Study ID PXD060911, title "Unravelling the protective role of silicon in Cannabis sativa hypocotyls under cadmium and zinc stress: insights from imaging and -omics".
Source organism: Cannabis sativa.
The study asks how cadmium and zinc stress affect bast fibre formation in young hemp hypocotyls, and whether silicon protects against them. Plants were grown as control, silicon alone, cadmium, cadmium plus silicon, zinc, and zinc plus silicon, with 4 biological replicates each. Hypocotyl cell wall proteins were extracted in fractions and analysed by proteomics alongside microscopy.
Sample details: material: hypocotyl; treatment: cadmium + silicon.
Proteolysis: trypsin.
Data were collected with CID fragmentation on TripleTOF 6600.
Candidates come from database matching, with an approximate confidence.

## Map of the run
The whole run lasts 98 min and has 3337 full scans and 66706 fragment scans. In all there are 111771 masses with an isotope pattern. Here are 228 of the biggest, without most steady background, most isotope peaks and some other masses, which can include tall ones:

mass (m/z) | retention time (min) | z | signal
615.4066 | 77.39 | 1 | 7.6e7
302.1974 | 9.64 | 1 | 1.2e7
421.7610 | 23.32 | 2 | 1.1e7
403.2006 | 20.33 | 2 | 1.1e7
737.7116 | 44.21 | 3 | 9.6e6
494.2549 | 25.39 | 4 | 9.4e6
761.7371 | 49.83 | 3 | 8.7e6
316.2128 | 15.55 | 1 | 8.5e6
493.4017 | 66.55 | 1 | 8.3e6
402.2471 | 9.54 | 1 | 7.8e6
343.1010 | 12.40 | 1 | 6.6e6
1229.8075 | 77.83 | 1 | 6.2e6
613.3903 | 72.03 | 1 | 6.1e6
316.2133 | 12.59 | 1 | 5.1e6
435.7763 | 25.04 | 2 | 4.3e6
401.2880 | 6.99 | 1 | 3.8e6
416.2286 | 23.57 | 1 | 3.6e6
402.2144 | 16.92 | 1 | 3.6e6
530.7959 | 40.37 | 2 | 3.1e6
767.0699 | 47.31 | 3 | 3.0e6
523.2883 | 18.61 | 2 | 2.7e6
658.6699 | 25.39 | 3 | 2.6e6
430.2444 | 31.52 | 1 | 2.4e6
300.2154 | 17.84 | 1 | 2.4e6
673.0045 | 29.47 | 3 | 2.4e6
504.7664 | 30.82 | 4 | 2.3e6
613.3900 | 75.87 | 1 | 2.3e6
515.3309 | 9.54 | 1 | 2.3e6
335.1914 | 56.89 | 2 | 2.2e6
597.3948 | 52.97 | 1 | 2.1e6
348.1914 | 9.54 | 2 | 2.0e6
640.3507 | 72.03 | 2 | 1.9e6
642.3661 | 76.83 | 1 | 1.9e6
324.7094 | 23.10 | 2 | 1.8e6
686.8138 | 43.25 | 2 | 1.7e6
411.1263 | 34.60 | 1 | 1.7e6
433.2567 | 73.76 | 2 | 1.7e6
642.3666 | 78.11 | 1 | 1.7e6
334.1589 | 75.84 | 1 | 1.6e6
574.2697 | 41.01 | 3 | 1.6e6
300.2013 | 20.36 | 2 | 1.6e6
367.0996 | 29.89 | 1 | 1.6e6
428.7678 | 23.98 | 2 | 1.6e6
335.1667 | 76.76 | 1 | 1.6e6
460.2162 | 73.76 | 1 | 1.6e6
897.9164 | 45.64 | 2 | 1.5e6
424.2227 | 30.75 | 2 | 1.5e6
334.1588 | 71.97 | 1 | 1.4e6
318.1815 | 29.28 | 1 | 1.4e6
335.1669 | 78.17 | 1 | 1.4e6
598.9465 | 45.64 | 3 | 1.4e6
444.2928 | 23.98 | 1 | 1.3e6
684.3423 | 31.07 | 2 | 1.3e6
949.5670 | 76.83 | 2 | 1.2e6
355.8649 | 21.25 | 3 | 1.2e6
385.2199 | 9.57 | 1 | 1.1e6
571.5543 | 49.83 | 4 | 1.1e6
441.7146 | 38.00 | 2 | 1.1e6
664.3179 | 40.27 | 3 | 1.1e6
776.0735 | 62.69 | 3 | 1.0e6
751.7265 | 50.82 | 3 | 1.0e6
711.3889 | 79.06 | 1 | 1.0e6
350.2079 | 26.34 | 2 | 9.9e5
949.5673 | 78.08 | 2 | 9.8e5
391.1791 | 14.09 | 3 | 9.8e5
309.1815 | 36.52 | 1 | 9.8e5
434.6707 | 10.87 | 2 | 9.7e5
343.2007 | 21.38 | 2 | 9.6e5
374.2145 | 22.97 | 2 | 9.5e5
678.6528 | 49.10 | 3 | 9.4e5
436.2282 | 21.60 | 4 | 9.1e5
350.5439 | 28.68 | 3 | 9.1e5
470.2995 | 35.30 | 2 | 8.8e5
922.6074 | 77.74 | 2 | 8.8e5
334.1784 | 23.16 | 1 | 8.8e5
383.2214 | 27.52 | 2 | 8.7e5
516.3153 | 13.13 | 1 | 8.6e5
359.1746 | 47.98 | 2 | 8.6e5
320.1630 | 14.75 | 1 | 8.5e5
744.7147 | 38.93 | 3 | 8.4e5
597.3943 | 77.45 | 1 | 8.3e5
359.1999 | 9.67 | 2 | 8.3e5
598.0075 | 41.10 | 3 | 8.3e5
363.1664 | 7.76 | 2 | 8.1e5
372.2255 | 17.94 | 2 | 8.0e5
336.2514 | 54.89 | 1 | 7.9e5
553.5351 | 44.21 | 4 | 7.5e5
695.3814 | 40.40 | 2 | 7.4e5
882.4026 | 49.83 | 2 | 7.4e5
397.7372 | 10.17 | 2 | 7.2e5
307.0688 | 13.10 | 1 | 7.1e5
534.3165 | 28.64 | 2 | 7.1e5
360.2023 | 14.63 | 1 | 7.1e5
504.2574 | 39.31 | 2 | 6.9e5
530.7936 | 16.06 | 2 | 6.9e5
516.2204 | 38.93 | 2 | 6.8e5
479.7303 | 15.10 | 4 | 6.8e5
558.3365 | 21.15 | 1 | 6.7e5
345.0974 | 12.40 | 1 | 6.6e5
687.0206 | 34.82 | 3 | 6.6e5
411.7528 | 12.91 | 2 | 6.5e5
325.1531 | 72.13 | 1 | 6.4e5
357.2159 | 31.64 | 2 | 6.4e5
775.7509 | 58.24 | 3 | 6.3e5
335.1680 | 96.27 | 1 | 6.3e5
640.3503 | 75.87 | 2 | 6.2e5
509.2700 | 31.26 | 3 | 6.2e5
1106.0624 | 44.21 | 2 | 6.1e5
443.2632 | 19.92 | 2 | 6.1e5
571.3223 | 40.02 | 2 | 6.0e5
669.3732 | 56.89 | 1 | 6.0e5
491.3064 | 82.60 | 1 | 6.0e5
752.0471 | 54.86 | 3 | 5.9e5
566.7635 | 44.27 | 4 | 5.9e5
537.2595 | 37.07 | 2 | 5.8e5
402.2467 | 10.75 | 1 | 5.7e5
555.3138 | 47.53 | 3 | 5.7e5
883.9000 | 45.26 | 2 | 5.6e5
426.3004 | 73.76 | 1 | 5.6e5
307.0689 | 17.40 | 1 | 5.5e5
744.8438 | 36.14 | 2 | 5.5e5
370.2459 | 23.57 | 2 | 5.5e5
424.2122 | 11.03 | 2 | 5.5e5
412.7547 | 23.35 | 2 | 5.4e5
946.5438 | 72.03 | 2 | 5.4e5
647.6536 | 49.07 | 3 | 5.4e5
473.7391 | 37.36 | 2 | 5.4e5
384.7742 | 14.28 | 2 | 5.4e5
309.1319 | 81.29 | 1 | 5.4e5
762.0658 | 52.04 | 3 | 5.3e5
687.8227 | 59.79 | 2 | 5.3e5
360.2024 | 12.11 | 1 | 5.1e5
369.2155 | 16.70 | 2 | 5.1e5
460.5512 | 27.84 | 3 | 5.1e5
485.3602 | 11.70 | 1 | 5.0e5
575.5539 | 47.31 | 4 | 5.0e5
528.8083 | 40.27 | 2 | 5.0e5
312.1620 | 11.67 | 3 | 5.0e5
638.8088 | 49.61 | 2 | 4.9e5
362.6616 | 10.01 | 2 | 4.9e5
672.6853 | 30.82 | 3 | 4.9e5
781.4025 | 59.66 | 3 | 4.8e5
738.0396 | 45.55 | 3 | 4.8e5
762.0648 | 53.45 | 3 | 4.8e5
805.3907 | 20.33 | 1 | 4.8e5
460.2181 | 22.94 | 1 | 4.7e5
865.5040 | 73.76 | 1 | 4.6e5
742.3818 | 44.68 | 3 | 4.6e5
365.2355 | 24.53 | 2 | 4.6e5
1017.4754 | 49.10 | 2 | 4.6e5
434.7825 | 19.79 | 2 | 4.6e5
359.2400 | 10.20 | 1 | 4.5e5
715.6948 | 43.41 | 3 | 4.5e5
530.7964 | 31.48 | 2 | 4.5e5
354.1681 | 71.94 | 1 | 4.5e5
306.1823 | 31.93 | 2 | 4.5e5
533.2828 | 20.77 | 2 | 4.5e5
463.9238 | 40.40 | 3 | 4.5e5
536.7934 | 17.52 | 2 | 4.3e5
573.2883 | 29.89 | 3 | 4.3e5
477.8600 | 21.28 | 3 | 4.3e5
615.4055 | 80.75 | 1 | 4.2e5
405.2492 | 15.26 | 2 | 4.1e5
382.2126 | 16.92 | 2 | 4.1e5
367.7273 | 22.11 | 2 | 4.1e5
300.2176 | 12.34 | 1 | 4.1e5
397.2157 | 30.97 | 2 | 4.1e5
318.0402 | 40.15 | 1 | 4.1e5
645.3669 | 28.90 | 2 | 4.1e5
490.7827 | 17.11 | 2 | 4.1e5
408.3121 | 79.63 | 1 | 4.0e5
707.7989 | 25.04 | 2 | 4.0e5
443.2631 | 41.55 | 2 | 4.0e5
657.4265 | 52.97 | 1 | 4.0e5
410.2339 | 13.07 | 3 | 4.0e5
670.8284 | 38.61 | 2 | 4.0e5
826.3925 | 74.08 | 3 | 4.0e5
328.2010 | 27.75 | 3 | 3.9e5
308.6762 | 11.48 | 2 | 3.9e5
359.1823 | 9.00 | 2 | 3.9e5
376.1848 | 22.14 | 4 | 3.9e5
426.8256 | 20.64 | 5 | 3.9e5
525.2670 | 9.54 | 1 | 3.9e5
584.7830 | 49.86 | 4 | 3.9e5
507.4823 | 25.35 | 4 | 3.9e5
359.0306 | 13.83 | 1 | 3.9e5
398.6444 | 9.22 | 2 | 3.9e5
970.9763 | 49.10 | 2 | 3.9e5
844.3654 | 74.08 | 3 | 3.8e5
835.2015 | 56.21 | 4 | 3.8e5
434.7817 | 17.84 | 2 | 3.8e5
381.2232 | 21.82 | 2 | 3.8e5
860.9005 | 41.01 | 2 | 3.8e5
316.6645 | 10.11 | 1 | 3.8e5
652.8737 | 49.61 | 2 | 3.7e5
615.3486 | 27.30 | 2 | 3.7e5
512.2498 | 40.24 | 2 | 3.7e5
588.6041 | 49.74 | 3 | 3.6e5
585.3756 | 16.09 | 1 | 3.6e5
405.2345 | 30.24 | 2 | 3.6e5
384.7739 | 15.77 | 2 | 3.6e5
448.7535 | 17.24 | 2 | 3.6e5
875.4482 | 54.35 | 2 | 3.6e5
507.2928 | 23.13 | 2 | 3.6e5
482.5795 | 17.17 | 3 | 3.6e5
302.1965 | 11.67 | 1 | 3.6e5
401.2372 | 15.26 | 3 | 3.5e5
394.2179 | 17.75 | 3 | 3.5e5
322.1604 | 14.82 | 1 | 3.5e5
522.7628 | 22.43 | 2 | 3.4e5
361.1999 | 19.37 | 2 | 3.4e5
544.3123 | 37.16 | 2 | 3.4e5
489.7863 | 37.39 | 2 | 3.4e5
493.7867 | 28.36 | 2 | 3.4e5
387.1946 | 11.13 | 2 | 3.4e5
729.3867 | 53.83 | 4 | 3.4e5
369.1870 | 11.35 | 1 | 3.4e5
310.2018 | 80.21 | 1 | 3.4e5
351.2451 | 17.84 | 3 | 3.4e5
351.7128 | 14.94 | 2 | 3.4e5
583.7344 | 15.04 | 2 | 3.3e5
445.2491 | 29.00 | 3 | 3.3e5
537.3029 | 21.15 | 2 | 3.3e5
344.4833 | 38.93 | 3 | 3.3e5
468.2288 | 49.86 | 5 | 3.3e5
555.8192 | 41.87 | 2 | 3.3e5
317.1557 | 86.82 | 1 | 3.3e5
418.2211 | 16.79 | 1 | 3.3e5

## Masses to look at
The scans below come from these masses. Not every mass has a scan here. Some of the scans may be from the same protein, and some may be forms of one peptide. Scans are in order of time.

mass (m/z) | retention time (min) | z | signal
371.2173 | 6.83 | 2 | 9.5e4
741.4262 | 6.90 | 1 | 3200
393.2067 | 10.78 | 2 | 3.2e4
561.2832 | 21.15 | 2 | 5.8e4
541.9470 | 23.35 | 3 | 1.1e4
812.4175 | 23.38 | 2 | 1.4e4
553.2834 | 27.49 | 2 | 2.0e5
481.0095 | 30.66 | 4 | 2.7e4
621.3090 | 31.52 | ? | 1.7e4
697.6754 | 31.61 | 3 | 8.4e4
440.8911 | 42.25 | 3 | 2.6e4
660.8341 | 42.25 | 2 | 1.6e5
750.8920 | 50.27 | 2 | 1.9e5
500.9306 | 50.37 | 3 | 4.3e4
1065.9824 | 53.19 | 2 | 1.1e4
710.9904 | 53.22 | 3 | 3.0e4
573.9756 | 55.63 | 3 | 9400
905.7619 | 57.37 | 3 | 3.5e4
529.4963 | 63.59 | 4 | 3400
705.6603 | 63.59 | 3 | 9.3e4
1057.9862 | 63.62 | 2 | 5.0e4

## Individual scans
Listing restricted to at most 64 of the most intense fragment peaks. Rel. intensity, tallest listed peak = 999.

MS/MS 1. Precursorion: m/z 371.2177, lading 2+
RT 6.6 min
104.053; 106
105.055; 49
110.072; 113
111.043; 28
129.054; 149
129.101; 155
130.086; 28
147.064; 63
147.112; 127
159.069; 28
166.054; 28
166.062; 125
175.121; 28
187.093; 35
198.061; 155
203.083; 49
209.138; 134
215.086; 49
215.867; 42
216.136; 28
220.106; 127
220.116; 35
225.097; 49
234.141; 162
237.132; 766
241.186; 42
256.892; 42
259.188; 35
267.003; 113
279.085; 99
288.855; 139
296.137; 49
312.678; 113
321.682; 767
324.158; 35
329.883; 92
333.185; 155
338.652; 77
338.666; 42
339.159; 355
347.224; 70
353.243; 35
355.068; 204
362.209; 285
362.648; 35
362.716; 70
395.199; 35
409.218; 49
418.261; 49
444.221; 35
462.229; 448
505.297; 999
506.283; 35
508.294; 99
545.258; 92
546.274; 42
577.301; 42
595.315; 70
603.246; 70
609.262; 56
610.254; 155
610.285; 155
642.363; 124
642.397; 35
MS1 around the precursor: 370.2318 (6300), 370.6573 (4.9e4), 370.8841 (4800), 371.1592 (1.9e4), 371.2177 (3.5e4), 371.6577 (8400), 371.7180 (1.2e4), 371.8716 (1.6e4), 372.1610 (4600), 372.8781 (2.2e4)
Shortlist:
  VHSAISK, probability 0.99
Identified fragments: immonium H at 110.072; y1-H2O at 129.101; y1-NH3 at 130.086; y1 at 147.112; a2 at 209.138; y2-H2O at 216.136; internal-HS at 225.097; y2 at 234.141; b2 at 237.132; y6-H2O++ at 312.678; y6++ at 321.682; b3 at 324.158; y3 at 347.224; precursor-H2O++ at 362.209; b4 at 395.199; internal-HSAI at 409.218; y4 at 418.261; y5 at 505.297; b5 at 508.294; b6-H2O at 577.301; b6 at 595.315; y6 at 642.363

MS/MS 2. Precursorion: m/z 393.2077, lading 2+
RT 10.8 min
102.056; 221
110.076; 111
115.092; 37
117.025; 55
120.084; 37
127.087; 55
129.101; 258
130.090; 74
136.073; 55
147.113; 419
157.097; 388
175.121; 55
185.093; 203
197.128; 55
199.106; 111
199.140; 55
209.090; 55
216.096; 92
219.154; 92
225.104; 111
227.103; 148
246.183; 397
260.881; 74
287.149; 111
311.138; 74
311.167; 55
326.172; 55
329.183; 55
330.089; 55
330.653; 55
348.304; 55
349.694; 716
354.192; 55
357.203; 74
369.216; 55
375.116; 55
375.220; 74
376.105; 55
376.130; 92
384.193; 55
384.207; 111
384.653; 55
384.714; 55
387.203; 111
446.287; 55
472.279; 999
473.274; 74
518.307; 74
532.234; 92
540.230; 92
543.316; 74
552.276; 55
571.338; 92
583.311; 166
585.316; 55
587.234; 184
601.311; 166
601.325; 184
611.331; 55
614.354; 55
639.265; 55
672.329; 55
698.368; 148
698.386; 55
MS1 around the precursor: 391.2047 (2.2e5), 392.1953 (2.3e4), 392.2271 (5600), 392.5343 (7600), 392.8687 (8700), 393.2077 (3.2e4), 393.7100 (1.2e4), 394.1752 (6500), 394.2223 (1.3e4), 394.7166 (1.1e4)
Shortlist:
  SPEPEVK, probability 0.99
Identified fragments: immonium E at 102.056; y1-H2O at 129.101; y1 at 147.113; a2 at 157.097; b2 at 185.093; internal-PE at 227.103; y2 at 246.183; internal-PEV at 326.172; y6++ at 349.694; y3 at 375.220; precursor-H2O++ at 384.207; y4 at 472.279; b5 at 540.230; y5-H2O at 583.311; y5 at 601.325; y6 at 698.368

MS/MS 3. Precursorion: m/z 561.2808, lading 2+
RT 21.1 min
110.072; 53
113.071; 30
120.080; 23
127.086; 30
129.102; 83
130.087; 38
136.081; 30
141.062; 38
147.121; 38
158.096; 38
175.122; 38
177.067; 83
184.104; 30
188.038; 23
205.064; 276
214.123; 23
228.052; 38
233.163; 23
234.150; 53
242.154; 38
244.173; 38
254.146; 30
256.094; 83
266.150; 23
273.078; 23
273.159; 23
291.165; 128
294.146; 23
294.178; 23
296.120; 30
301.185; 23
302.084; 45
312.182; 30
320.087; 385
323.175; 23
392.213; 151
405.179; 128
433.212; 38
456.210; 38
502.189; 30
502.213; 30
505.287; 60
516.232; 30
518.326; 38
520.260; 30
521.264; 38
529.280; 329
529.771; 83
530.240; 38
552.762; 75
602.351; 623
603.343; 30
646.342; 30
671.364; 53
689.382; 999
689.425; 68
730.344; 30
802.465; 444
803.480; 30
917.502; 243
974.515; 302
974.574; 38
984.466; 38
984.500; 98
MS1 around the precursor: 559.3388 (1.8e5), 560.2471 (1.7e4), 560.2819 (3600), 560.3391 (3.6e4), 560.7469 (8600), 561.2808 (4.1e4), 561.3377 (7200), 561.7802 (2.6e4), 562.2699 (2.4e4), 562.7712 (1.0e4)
Shortlist:
  M[Oxidation]GDISPLTGSK, probability 0.99
Identified fragments: y1-H2O at 129.102; y1-NH3 at 130.087; a2 at 177.067; b2 at 205.064; b3-CH4SO at 256.094; y3-H2O at 273.159; y3 at 291.165; b3-H2O at 302.084; b3 at 320.087; y4 at 392.213; b5-CH4SO at 456.210; precursor-CH4SO++ at 529.280; precursor-NH3++ at 552.762; y6 at 602.351; y7 at 689.382; b7 at 730.344; y8 at 802.465; y9 at 917.502; y10 at 974.515

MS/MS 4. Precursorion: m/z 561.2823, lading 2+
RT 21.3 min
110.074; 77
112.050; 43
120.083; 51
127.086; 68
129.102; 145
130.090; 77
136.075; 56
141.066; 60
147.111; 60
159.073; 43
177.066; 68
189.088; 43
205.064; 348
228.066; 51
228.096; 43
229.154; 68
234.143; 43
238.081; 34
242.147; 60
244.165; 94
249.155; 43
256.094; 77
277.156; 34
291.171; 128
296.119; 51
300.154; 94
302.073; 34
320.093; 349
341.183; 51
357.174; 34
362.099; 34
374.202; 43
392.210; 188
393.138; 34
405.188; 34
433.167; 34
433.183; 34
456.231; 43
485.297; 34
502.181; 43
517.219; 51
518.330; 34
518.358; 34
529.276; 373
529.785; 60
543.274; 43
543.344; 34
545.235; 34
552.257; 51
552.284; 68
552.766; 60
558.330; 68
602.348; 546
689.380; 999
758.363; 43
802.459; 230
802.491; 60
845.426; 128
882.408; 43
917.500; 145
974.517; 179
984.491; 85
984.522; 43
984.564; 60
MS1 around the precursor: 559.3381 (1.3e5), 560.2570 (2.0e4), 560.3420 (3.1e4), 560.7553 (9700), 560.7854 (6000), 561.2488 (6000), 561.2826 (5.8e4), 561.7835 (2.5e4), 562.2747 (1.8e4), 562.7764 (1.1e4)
The same precursor as scan 3 and at about the same time. The peaks in common include scan 3's b3, y3, y4, y6, y7, y8, y9 and y10.
Shortlist:
  M[Oxidation]GDISPLTGSK, probability 0.99
Identified fragments: y1-H2O at 129.102; b2-CH4SO at 141.066; y1 at 147.111; a2 at 177.066; b2 at 205.064; y2 at 234.143; b3-CH4SO at 256.094; y3 at 291.171; b3 at 320.093; y4-H2O at 374.202; y4 at 392.210; b4 at 433.167; precursor-CH4SO++ at 529.276; precursor-H2O++ at 552.284; precursor-NH3++ at 552.766; y6 at 602.348; y7 at 689.380; y8 at 802.459; y9 at 917.500; y10 at 974.517

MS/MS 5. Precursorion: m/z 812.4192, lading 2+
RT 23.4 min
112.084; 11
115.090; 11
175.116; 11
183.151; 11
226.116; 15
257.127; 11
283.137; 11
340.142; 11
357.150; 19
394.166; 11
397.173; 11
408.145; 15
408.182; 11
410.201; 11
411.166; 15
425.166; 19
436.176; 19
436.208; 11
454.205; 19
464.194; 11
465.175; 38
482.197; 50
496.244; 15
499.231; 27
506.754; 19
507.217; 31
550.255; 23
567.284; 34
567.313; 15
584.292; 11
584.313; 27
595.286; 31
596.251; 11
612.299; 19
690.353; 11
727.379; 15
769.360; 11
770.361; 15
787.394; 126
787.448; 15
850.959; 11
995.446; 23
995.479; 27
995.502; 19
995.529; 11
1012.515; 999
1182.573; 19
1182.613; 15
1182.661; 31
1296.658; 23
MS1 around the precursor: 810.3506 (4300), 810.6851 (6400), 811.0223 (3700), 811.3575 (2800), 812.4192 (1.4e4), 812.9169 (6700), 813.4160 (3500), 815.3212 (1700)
Shortlist:
  AAANNGIPQPSSNLNR, probability 0.90
Identified fragments: immonium R-NH3 at 112.084; y1 at 175.116; internal-PQ at 226.116; internal-ANNG at 357.150; internal-PQPS at 410.201; b5-NH3 at 425.166; b6-NH3 at 482.197; b6 at 499.231; y9++ at 506.754; a7 at 584.313; b7-NH3 at 595.286; b7 at 612.299; y6 at 690.353; y7-NH3 at 770.361; y7 at 787.394; y9-NH3 at 995.479; y9 at 1012.515; y11 at 1182.613; y12 at 1296.658

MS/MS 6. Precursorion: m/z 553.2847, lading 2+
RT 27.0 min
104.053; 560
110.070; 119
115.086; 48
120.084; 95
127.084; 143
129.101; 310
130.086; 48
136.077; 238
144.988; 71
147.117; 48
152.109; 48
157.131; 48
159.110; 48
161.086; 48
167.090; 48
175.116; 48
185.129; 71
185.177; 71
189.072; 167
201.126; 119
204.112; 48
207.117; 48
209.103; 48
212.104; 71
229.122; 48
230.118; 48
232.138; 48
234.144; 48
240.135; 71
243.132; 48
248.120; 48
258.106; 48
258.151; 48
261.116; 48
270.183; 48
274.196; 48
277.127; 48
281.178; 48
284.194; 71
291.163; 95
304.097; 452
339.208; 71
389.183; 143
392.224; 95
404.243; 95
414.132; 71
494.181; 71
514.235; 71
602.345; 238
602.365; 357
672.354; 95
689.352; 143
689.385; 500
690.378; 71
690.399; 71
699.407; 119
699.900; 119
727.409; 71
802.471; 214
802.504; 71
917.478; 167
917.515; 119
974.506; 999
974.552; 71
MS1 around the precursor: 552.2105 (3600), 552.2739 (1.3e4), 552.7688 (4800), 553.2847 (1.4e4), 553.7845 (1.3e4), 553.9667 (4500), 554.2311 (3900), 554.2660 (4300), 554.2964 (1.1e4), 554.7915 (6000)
Against scan 3, the neutral mass is about 15.99 Da lighter. The peaks in common include that scan's y3, y6, y7, y8 and y10. Moved by the same mass: scan 3's b2 to 189.072, b3 to 304.097.
Shortlist:
  MGDISPLTGSK, probability 0.99
Identified fragments: immonium M at 104.053; y1-H2O at 129.101; y1-NH3 at 130.086; b2 at 189.072; y2 at 234.144; y3 at 291.163; b3 at 304.097; y6 at 602.345; y7-NH3 at 672.354; y7 at 689.385; y8 at 802.471; y9 at 917.478; y10 at 974.506

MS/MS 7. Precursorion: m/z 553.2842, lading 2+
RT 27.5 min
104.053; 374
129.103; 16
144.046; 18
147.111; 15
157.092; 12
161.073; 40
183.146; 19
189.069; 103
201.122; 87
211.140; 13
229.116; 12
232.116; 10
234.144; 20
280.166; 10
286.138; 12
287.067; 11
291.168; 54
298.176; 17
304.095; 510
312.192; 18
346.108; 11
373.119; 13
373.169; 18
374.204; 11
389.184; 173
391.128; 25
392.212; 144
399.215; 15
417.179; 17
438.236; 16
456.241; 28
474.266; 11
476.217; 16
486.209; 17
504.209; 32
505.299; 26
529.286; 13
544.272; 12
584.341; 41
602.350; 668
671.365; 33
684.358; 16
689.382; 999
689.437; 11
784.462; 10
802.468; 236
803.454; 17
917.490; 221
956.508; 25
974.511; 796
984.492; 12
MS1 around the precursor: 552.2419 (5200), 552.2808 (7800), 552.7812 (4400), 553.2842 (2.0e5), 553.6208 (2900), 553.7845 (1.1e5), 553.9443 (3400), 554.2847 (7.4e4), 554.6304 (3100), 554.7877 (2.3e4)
The same precursor as scan 6. Recurring here: that scan's b3, y2, y3, y6, y7, y8, y9 and y10.
Shortlist:
  MGDISPLTGSK, probability 0.99
Identified fragments: immonium M at 104.053; y1-H2O at 129.103; y1 at 147.111; a2 at 161.073; b2 at 189.069; internal-IS at 201.122; internal-DI at 229.116; y2 at 234.144; internal-ISP-H2O at 280.166; internal-GDI at 286.138; y3 at 291.168; internal-ISP at 298.176; b3 at 304.095; internal-PLT at 312.192; internal-GDIS at 373.169; y4-H2O at 374.204; a4 at 389.184; y4 at 392.212; b4 at 417.179; internal-PLTGS at 456.241; a5 at 476.217; b5 at 504.209; y5 at 505.299; precursor-H2O++ at 544.272; y6-H2O at 584.341; y6 at 602.350; y7-H2O at 671.365; y7 at 689.382; y8-H2O at 784.462; y8 at 802.468; y9 at 917.490; y10-H2O at 956.508; y10 at 974.511

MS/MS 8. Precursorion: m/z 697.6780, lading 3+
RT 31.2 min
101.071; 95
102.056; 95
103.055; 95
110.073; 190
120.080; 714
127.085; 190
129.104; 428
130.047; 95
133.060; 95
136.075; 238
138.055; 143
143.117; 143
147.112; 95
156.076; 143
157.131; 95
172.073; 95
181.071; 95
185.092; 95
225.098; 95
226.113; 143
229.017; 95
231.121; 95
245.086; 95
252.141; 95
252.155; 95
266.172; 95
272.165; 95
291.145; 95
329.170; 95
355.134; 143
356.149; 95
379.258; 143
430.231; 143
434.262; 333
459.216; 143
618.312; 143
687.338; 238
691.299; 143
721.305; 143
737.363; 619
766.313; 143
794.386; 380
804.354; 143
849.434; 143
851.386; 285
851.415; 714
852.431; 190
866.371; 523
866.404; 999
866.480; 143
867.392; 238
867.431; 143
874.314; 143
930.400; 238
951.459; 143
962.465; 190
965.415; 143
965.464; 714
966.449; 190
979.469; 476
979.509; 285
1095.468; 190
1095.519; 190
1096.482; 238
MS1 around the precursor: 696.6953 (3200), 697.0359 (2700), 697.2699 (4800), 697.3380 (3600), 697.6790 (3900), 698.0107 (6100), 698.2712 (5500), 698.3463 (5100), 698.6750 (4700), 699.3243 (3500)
Shortlist:
  GVLHSDQELFNGGSTDSTVK, probability 0.90
Identified fragments: immonium Q at 101.071; immonium E at 102.056; immonium H at 110.073; immonium F at 120.080; a2 at 129.104; y1 at 147.112; internal-NG at 172.073; internal-HS at 225.098; y4 at 434.262; b7 at 737.363; y8 at 794.386; y9 at 851.415; b8 at 866.404; b9-NH3 at 962.465; y10 at 965.464; b9 at 979.469

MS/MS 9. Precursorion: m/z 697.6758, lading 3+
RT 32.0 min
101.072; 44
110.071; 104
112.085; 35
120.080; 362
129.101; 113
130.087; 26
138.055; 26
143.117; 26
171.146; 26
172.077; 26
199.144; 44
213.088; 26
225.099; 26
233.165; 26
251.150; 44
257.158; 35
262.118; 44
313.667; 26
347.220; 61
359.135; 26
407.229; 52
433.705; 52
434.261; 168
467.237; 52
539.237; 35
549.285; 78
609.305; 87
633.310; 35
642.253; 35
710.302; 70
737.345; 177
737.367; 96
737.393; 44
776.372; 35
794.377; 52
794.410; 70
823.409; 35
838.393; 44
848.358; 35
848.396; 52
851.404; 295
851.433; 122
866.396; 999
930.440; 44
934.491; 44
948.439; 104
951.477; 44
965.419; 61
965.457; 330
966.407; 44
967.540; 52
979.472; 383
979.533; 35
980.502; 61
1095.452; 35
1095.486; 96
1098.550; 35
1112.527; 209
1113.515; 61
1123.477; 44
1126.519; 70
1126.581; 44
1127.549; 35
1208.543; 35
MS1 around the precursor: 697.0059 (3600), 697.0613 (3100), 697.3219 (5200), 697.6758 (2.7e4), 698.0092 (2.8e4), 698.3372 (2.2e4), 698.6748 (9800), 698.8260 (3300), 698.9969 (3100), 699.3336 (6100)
The same precursor as scan 8. Shared peaks include scan 8's b7, b8, b9, y4, y8, y9 and y10.
Shortlist:
  GVLHSDQELFNGGSTDSTVK, probability 0.90
Identified fragments: immonium Q at 101.072; immonium H at 110.071; immonium F at 120.080; a2 at 129.101; y1-NH3 at 130.087; internal-HS at 225.099; internal-LH at 251.150; internal-FN at 262.118; b8++ at 433.705; y4 at 434.261; y5 at 549.285; b6 at 609.305; y6-NH3 at 633.310; b7 at 737.367; y8-H2O at 776.372; y8 at 794.377; b8-H2O at 848.396; y9 at 851.404; b8 at 866.396; y10-NH3 at 948.439; y10 at 965.457; b9 at 979.472; y11-NH3 at 1095.486; y11 at 1112.527

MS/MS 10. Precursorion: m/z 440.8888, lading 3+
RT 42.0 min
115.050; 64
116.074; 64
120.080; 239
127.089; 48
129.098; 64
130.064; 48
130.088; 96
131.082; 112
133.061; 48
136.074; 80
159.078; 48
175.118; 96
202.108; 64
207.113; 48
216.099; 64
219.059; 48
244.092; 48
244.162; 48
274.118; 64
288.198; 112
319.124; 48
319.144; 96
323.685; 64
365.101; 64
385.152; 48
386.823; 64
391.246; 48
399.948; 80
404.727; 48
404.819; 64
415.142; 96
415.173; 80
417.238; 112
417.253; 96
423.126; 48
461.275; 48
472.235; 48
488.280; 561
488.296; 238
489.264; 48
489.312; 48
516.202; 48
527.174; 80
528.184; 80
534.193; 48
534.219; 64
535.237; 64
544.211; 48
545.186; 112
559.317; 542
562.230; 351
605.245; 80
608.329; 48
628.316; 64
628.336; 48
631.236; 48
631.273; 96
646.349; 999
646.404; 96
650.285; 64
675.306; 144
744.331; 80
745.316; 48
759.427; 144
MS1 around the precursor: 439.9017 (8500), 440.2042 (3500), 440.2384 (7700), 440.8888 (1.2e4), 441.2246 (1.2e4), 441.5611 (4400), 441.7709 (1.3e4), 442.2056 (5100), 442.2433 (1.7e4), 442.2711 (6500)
Shortlist:
  DQNGFISAAELR, probability 0.99
Identified fragments: immonium F at 120.080; y1 at 175.118; a2 at 216.099; b2 at 244.092; y2 at 288.198; y6++ at 323.685; y4 at 488.280; b5-H2O at 544.211; y5 at 559.317; b5 at 562.230; y6-H2O at 628.336; y6 at 646.349; b6 at 675.306; b7-H2O at 744.331; b7-NH3 at 745.316; y7 at 759.427

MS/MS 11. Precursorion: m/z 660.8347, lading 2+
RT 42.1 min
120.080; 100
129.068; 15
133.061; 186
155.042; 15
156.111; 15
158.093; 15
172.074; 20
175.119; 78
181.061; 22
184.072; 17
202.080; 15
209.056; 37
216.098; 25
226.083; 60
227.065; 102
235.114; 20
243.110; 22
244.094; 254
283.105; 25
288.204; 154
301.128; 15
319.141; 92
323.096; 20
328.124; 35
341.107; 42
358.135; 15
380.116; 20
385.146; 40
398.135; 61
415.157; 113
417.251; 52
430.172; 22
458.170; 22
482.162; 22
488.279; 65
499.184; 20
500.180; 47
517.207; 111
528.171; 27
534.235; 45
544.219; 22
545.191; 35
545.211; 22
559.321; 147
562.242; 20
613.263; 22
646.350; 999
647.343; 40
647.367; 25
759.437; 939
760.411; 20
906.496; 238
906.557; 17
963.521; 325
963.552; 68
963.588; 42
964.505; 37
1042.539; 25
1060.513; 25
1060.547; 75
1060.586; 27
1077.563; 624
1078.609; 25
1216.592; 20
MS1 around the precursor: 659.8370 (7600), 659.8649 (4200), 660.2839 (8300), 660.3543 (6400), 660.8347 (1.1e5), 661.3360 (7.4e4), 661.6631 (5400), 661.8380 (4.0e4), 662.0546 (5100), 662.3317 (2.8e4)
The same neutral mass as scan 10, in a different charge state and at about the same time. Shared peaks include scan 10's b2, y1, y2, y4, y5, y6 and y7.
Shortlist:
  DQNGFISAAELR, probability 0.99
Identified fragments: immonium F at 120.080; y1-NH3 at 158.093; y1 at 175.119; a2 at 216.098; b2-H2O at 226.083; b2-NH3 at 227.065; internal-QN at 243.110; b2 at 244.094; y2 at 288.204; internal-NGF at 319.141; b3-NH3 at 341.107; b3 at 358.135; b4-NH3 at 398.135; b4 at 415.157; y3 at 417.251; y4 at 488.279; b5-H2O at 544.219; b5-NH3 at 545.191; y5 at 559.321; y6 at 646.350; y7 at 759.437; y8 at 906.496; y9 at 963.521; y10-NH3 at 1060.547; y10 at 1077.563

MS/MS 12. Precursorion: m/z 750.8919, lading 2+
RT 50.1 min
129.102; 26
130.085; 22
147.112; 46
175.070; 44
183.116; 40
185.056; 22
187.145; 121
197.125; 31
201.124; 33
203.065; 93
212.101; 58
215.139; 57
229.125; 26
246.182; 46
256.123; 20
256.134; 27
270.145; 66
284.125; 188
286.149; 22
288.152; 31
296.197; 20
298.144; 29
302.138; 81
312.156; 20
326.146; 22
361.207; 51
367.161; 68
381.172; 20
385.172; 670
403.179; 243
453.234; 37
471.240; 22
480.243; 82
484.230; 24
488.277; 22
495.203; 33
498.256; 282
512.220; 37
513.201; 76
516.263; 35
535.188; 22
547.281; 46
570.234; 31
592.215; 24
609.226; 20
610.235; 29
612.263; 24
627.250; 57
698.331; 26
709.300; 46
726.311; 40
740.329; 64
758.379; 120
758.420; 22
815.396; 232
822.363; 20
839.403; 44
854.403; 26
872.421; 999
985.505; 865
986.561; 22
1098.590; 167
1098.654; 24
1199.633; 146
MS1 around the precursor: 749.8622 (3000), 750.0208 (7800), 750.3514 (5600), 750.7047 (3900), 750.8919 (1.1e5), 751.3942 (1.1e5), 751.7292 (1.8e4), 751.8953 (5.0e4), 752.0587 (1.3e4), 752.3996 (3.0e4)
Shortlist:
  DSVTILGGPNWDVK, probability 0.99
Identified fragments: y1-H2O at 129.102; y1-NH3 at 130.085; y1 at 147.112; a2 at 175.070; b2-H2O at 185.056; internal-TI-H2O at 197.125; internal-VT at 201.124; b2 at 203.065; internal-PN at 212.101; internal-TI at 215.139; y2 at 246.182; internal-SVT-H2O at 270.145; b3-H2O at 284.125; internal-SVT at 288.152; b3 at 302.138; internal-GGPN at 326.146; y3 at 361.207; b4-H2O at 385.172; b4 at 403.179; b5-H2O at 498.256; b5 at 516.263; y4 at 547.281; y6 at 758.379; y7 at 815.396; y8-H2O at 854.403; y8 at 872.421; y9 at 985.505; y10 at 1098.590; y11 at 1199.633

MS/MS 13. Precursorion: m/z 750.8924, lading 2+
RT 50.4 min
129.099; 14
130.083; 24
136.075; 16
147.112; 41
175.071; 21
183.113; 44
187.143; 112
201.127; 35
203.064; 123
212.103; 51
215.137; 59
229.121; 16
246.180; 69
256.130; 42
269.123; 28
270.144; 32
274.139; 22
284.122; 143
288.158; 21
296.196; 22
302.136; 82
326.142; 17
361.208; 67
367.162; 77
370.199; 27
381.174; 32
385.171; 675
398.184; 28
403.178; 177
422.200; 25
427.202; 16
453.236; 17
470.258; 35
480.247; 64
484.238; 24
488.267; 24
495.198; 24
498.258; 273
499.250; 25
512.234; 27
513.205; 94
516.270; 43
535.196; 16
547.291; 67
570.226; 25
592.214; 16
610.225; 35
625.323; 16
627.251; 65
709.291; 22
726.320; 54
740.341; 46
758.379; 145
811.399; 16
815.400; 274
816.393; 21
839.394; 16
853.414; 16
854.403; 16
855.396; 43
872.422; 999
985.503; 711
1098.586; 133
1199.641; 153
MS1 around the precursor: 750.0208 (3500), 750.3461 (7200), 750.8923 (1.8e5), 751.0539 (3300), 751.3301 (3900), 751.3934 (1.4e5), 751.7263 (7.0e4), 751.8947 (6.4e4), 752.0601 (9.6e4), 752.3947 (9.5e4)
Same precursor as scan 12 and at about the same time. Shared peaks include scan 12's y3, y4, y6, y7, y8, y9, y10 and y11.
Shortlist:
  DSVTILGGPNWDVK, probability 0.99
Identified fragments: y1 at 147.112; a2 at 175.071; internal-TI-CO at 187.143; b2 at 203.064; internal-PN at 212.103; internal-TI at 215.137; y2 at 246.180; internal-GPN at 269.123; a3 at 274.139; b3-H2O at 284.122; b3 at 302.136; internal-GGPN at 326.142; y3 at 361.208; b4-H2O at 385.171; b4 at 403.178; a5 at 488.267; b5-H2O at 498.258; internal-PNWD at 513.205; b5 at 516.270; y4 at 547.291; y6 at 758.379; y7 at 815.400; y8-H2O at 854.403; y8-NH3 at 855.396; y8 at 872.422; y9 at 985.503; y10 at 1098.586; y11 at 1199.641

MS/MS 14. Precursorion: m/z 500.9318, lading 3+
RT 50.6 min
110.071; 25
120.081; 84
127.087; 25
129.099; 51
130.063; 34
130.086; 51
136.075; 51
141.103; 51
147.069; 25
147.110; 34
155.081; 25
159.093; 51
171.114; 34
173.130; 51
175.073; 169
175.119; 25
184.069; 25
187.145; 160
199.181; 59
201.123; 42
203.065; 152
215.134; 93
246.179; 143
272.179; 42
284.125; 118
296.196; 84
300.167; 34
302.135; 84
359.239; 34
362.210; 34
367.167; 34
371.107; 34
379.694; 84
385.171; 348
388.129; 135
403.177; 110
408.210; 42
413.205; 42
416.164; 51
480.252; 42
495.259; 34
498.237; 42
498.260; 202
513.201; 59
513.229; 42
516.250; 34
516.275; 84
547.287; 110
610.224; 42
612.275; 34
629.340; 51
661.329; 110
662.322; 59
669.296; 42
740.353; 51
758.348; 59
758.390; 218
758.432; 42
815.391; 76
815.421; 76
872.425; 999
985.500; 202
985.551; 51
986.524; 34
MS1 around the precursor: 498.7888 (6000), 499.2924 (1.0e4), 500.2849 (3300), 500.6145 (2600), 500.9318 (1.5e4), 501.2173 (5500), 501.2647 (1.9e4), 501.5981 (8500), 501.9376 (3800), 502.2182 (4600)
Same neutral mass as scan 13, in a different charge state and at about the same time. The peaks in common include scan 13's b5, y1, y2, y4, y6, y7, y8 and y9.
Shortlist:
  DSVTILGGPNWDVK, probability 0.99
Identified fragments: internal-GP-CO at 127.087; y1-NH3 at 130.086; y1 at 147.110; internal-GP at 155.081; immonium W at 159.093; internal-LG at 171.114; a2 at 175.073; internal-VT at 201.123; b2 at 203.065; y2 at 246.179; b3-H2O at 284.125; b3 at 302.135; y6++ at 379.694; b4-H2O at 385.171; b4 at 403.177; y7++ at 408.210; precursor-NH3+++ at 495.259; b5-H2O at 498.260; b5 at 516.275; y4 at 547.287; internal-PNWDV at 612.275; b6 at 629.340; y5 at 661.329; y6 at 758.390; y7 at 815.391; y8 at 872.425; y9 at 985.500

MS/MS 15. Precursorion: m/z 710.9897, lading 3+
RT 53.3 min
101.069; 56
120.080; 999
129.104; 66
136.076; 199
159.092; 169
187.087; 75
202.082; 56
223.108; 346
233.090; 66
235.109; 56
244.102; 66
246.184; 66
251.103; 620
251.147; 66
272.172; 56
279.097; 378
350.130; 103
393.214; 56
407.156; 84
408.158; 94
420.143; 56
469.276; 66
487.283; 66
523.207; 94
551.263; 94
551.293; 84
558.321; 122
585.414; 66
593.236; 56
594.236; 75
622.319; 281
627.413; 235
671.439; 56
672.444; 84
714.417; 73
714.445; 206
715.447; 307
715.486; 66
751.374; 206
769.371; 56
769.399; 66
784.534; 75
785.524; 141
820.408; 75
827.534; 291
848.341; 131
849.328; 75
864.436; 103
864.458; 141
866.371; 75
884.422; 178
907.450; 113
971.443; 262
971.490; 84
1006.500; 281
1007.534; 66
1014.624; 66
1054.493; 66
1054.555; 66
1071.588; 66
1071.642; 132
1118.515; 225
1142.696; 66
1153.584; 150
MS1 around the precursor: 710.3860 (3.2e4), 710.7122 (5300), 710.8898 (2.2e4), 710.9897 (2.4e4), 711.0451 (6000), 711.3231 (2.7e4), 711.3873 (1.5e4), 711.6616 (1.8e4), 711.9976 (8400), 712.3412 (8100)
Shortlist:
  SYSNAQNTFFSDFASAM[Oxidation]VK, probability 0.99
Identified fragments: immonium F at 120.080; immonium Y at 136.076; internal-SN at 202.082; a2 at 223.108; b2-H2O at 233.090; internal-FS at 235.109; y2 at 246.184; b2 at 251.103; y3 at 393.214; b5 at 523.207; y5 at 551.293; y6 at 622.319; y7-H2O at 751.374; y7 at 769.399; b8-H2O at 848.341; b8-NH3 at 849.328; b8 at 866.371; y8 at 884.422; y9-CH4SO at 907.450; y9 at 971.443; y10 at 1118.515

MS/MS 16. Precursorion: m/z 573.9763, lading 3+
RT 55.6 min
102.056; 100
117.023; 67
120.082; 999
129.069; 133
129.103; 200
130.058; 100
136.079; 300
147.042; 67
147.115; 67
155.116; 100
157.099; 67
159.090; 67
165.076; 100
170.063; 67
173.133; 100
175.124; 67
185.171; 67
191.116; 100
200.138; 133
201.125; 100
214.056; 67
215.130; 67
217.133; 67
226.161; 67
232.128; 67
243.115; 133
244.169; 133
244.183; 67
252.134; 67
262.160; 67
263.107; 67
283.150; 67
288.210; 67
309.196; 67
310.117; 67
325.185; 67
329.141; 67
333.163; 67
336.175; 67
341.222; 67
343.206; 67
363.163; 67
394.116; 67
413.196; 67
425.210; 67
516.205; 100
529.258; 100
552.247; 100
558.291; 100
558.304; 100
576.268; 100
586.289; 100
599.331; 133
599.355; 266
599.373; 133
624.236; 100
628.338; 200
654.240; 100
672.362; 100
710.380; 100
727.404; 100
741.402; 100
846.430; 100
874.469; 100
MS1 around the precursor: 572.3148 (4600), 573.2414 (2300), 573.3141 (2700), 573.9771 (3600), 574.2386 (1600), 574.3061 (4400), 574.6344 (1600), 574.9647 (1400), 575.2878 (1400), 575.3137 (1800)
Shortlist:
  ISGAEAVAFFQGANLPK, probability 0.99
Identified fragments: immonium E at 102.056; immonium F at 120.082; y1-H2O at 129.103; y1 at 147.115; b2 at 201.125; y2 at 244.169; b6 at 529.258; y6 at 599.355; b7 at 628.338; y7-NH3 at 710.380; y7 at 727.404; b9 at 846.430; y8 at 874.469

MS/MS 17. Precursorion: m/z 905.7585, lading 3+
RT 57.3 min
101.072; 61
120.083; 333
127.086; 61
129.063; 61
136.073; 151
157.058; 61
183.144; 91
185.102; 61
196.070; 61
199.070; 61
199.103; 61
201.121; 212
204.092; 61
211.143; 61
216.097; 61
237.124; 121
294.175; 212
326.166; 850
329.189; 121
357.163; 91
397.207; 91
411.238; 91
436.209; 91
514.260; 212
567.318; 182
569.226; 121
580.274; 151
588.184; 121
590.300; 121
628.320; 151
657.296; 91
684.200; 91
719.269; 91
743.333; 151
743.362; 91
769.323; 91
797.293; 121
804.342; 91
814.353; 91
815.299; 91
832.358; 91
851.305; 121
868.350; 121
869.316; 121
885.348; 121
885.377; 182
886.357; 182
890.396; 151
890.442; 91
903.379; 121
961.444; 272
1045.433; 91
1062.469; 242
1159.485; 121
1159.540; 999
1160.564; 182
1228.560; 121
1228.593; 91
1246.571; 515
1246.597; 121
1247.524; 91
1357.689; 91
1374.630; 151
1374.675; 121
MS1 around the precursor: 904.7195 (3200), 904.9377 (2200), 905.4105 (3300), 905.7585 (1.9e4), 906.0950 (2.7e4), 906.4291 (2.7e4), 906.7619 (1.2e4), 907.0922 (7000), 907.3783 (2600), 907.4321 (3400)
Shortlist:
  SSGSGDNNLAPLDIQSPTAFDNGYFK, probability 0.99
Identified fragments: immonium Q at 101.072; immonium F at 120.083; immonium Y at 136.073; b2-H2O at 157.058; internal-PL at 211.143; internal-QS at 216.097; internal-APLD at 397.207; y4 at 514.260; y10++ at 580.274; b7-NH3 at 588.184; y5 at 628.320; b8 at 719.269; y6 at 743.333; a9 at 804.342; b9 at 832.358; b10-H2O at 885.377; b10-NH3 at 886.357; y7 at 890.396; b10 at 903.379; y8 at 961.444; y9 at 1062.469; y10 at 1159.540; b13 at 1228.560; y11 at 1246.571; y12 at 1374.630

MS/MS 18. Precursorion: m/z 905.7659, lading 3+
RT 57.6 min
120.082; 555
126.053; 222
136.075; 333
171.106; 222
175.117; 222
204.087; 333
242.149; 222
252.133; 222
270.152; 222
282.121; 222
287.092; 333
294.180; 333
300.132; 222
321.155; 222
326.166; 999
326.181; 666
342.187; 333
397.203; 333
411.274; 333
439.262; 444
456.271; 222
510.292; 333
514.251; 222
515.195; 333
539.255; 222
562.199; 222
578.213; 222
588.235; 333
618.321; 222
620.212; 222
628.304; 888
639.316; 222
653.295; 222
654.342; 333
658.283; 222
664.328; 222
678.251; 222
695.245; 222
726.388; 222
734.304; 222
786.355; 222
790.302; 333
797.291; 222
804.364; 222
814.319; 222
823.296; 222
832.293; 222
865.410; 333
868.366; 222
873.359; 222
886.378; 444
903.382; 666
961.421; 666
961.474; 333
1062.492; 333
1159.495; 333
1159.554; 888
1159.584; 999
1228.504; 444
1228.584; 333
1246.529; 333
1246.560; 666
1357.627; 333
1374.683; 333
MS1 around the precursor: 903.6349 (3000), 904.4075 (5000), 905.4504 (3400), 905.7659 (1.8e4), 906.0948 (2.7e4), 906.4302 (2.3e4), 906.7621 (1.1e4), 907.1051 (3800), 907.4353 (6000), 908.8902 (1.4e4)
Same precursor as scan 17 and at about the same time. Shared peaks include scan 17's b10, y9, y10 and y11.
Shortlist:
  SSGSGDNNLAPLDIQSPTAFDNGYFK, probability 0.60
Identified fragments: immonium F at 120.082; immonium Y at 136.075; y2 at 294.180; y5 at 628.304; internal-PLDIQS at 654.342; b9-H2O at 814.319; b10 at 903.382; y9 at 1062.492; y10 at 1159.554; y11-H2O at 1228.584; y11 at 1246.560; y12-NH3 at 1357.627

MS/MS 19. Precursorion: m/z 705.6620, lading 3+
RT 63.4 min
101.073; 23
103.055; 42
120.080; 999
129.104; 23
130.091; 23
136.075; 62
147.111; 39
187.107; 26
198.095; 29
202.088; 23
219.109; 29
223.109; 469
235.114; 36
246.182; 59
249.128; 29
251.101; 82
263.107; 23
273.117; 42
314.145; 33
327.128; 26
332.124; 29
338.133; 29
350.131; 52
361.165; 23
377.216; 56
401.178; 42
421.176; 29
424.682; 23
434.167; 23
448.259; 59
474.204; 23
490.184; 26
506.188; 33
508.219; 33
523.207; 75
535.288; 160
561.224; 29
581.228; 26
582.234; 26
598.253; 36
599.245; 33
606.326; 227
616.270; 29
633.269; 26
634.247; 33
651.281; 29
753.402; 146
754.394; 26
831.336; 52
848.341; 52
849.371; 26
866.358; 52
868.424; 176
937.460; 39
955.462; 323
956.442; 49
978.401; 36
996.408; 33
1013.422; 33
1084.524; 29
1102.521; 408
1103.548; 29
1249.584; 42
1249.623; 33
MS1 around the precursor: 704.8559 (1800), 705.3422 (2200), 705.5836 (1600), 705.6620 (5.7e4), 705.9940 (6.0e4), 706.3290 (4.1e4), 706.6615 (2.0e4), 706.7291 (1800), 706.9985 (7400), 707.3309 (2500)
Compared with scan 15, the neutral mass is about 15.98 Da lighter. The peaks in common include scan 15's b2, b5, b8 and y2. Shifted by that mass: that scan's y6 to 606.326, y7 to 753.402, y8 to 868.424, y9 to 955.462, y10 to 1102.521.
Shortlist:
  SYSNAQNTFFSDFASAMVK, probability 0.99
Identified fragments: immonium F at 120.080; immonium Y at 136.075; y1 at 147.111; internal-FA at 219.109; a2 at 223.109; y2 at 246.182; b2 at 251.101; internal-SNA at 273.117; internal-NAQ at 314.145; internal-FSD-H2O at 332.124; b3 at 338.133; internal-FSD at 350.131; y3 at 377.216; internal-SNAQ at 401.178; b4-H2O at 434.167; y4 at 448.259; b5-NH3 at 506.188; b5 at 523.207; y5 at 535.288; y6 at 606.326; b6-H2O at 633.269; b6-NH3 at 634.247; b6 at 651.281; y7 at 753.402; b8-H2O at 848.341; b8 at 866.358; y8 at 868.424; y9-H2O at 937.460; y9 at 955.462; b9-NH3 at 996.408; b9 at 1013.422; y10-H2O at 1084.524; y10 at 1102.521; y11 at 1249.584

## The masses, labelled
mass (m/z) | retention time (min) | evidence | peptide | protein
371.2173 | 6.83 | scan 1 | VHSAISK | a variant or close relative of Peroxidase (A0A803QSK5)
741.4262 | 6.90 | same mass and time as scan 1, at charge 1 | VHSAISK | a variant or close relative of Peroxidase (A0A803QSK5)
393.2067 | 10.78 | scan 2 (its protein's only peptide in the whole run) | SPEPEVK | Photosystem I P700 chlorophyll a apoprotein A1 (A0A7J6DR55) (rests on one peptide)
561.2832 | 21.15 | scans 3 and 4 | M[Oxidation]GDISPLTGSK | Peroxidase (A0A803QSK5)
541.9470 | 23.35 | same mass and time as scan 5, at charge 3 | AAANNGIPQPSSNLNR | Peroxidase (A0A803QSK5)
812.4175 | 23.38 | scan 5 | AAANNGIPQPSSNLNR | Peroxidase (A0A803QSK5)
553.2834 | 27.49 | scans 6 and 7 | MGDISPLTGSK | Peroxidase (A0A803QSK5)
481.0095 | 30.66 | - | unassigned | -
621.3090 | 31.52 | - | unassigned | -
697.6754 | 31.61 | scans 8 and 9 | GVLHSDQELFNGGSTDSTVK | Peroxidase (A0A803QSK5)
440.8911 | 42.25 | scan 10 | DQNGFISAAELR | EF-hand domain-containing protein (A0A7J6I6S3)
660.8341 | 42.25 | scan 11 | DQNGFISAAELR | EF-hand domain-containing protein (A0A7J6I6S3)
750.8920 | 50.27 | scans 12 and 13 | DSVTILGGPNWDVK | Peroxidase (A0A803QSK5)
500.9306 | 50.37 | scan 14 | DSVTILGGPNWDVK | Peroxidase (A0A803QSK5)
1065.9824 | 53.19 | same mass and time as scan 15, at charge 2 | SYSNAQNTFFSDFASAM[Oxidation]VK | Peroxidase (A0A803QSK5)
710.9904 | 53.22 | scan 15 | SYSNAQNTFFSDFASAM[Oxidation]VK | Peroxidase (A0A803QSK5)
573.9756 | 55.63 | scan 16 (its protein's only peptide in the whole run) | ISGAEAVAFFQGANLPK | Calcium-binding EF hand family protein (A0A7J6FIP0) (rests on one peptide)
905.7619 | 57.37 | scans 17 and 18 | SSGSGDNNLAPLDIQSPTAFDNGYFK | Peroxidase (A0A803QSK5)
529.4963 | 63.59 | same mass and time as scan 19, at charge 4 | SYSNAQNTFFSDFASAMVK | Peroxidase (A0A803QSK5)
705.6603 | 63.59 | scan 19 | SYSNAQNTFFSDFASAMVK | Peroxidase (A0A803QSK5)
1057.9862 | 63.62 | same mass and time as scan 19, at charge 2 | SYSNAQNTFFSDFASAMVK | Peroxidase (A0A803QSK5)

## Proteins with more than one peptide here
- Scans 1, 3, 4, 5, 6, 7, 8, 9, 12, 13, 14, 15, 17 and 19: 7 peptides of Peroxidase (LOC115702218, A0A803QSK5) or of its close relatives. Scan 18 may belong here too.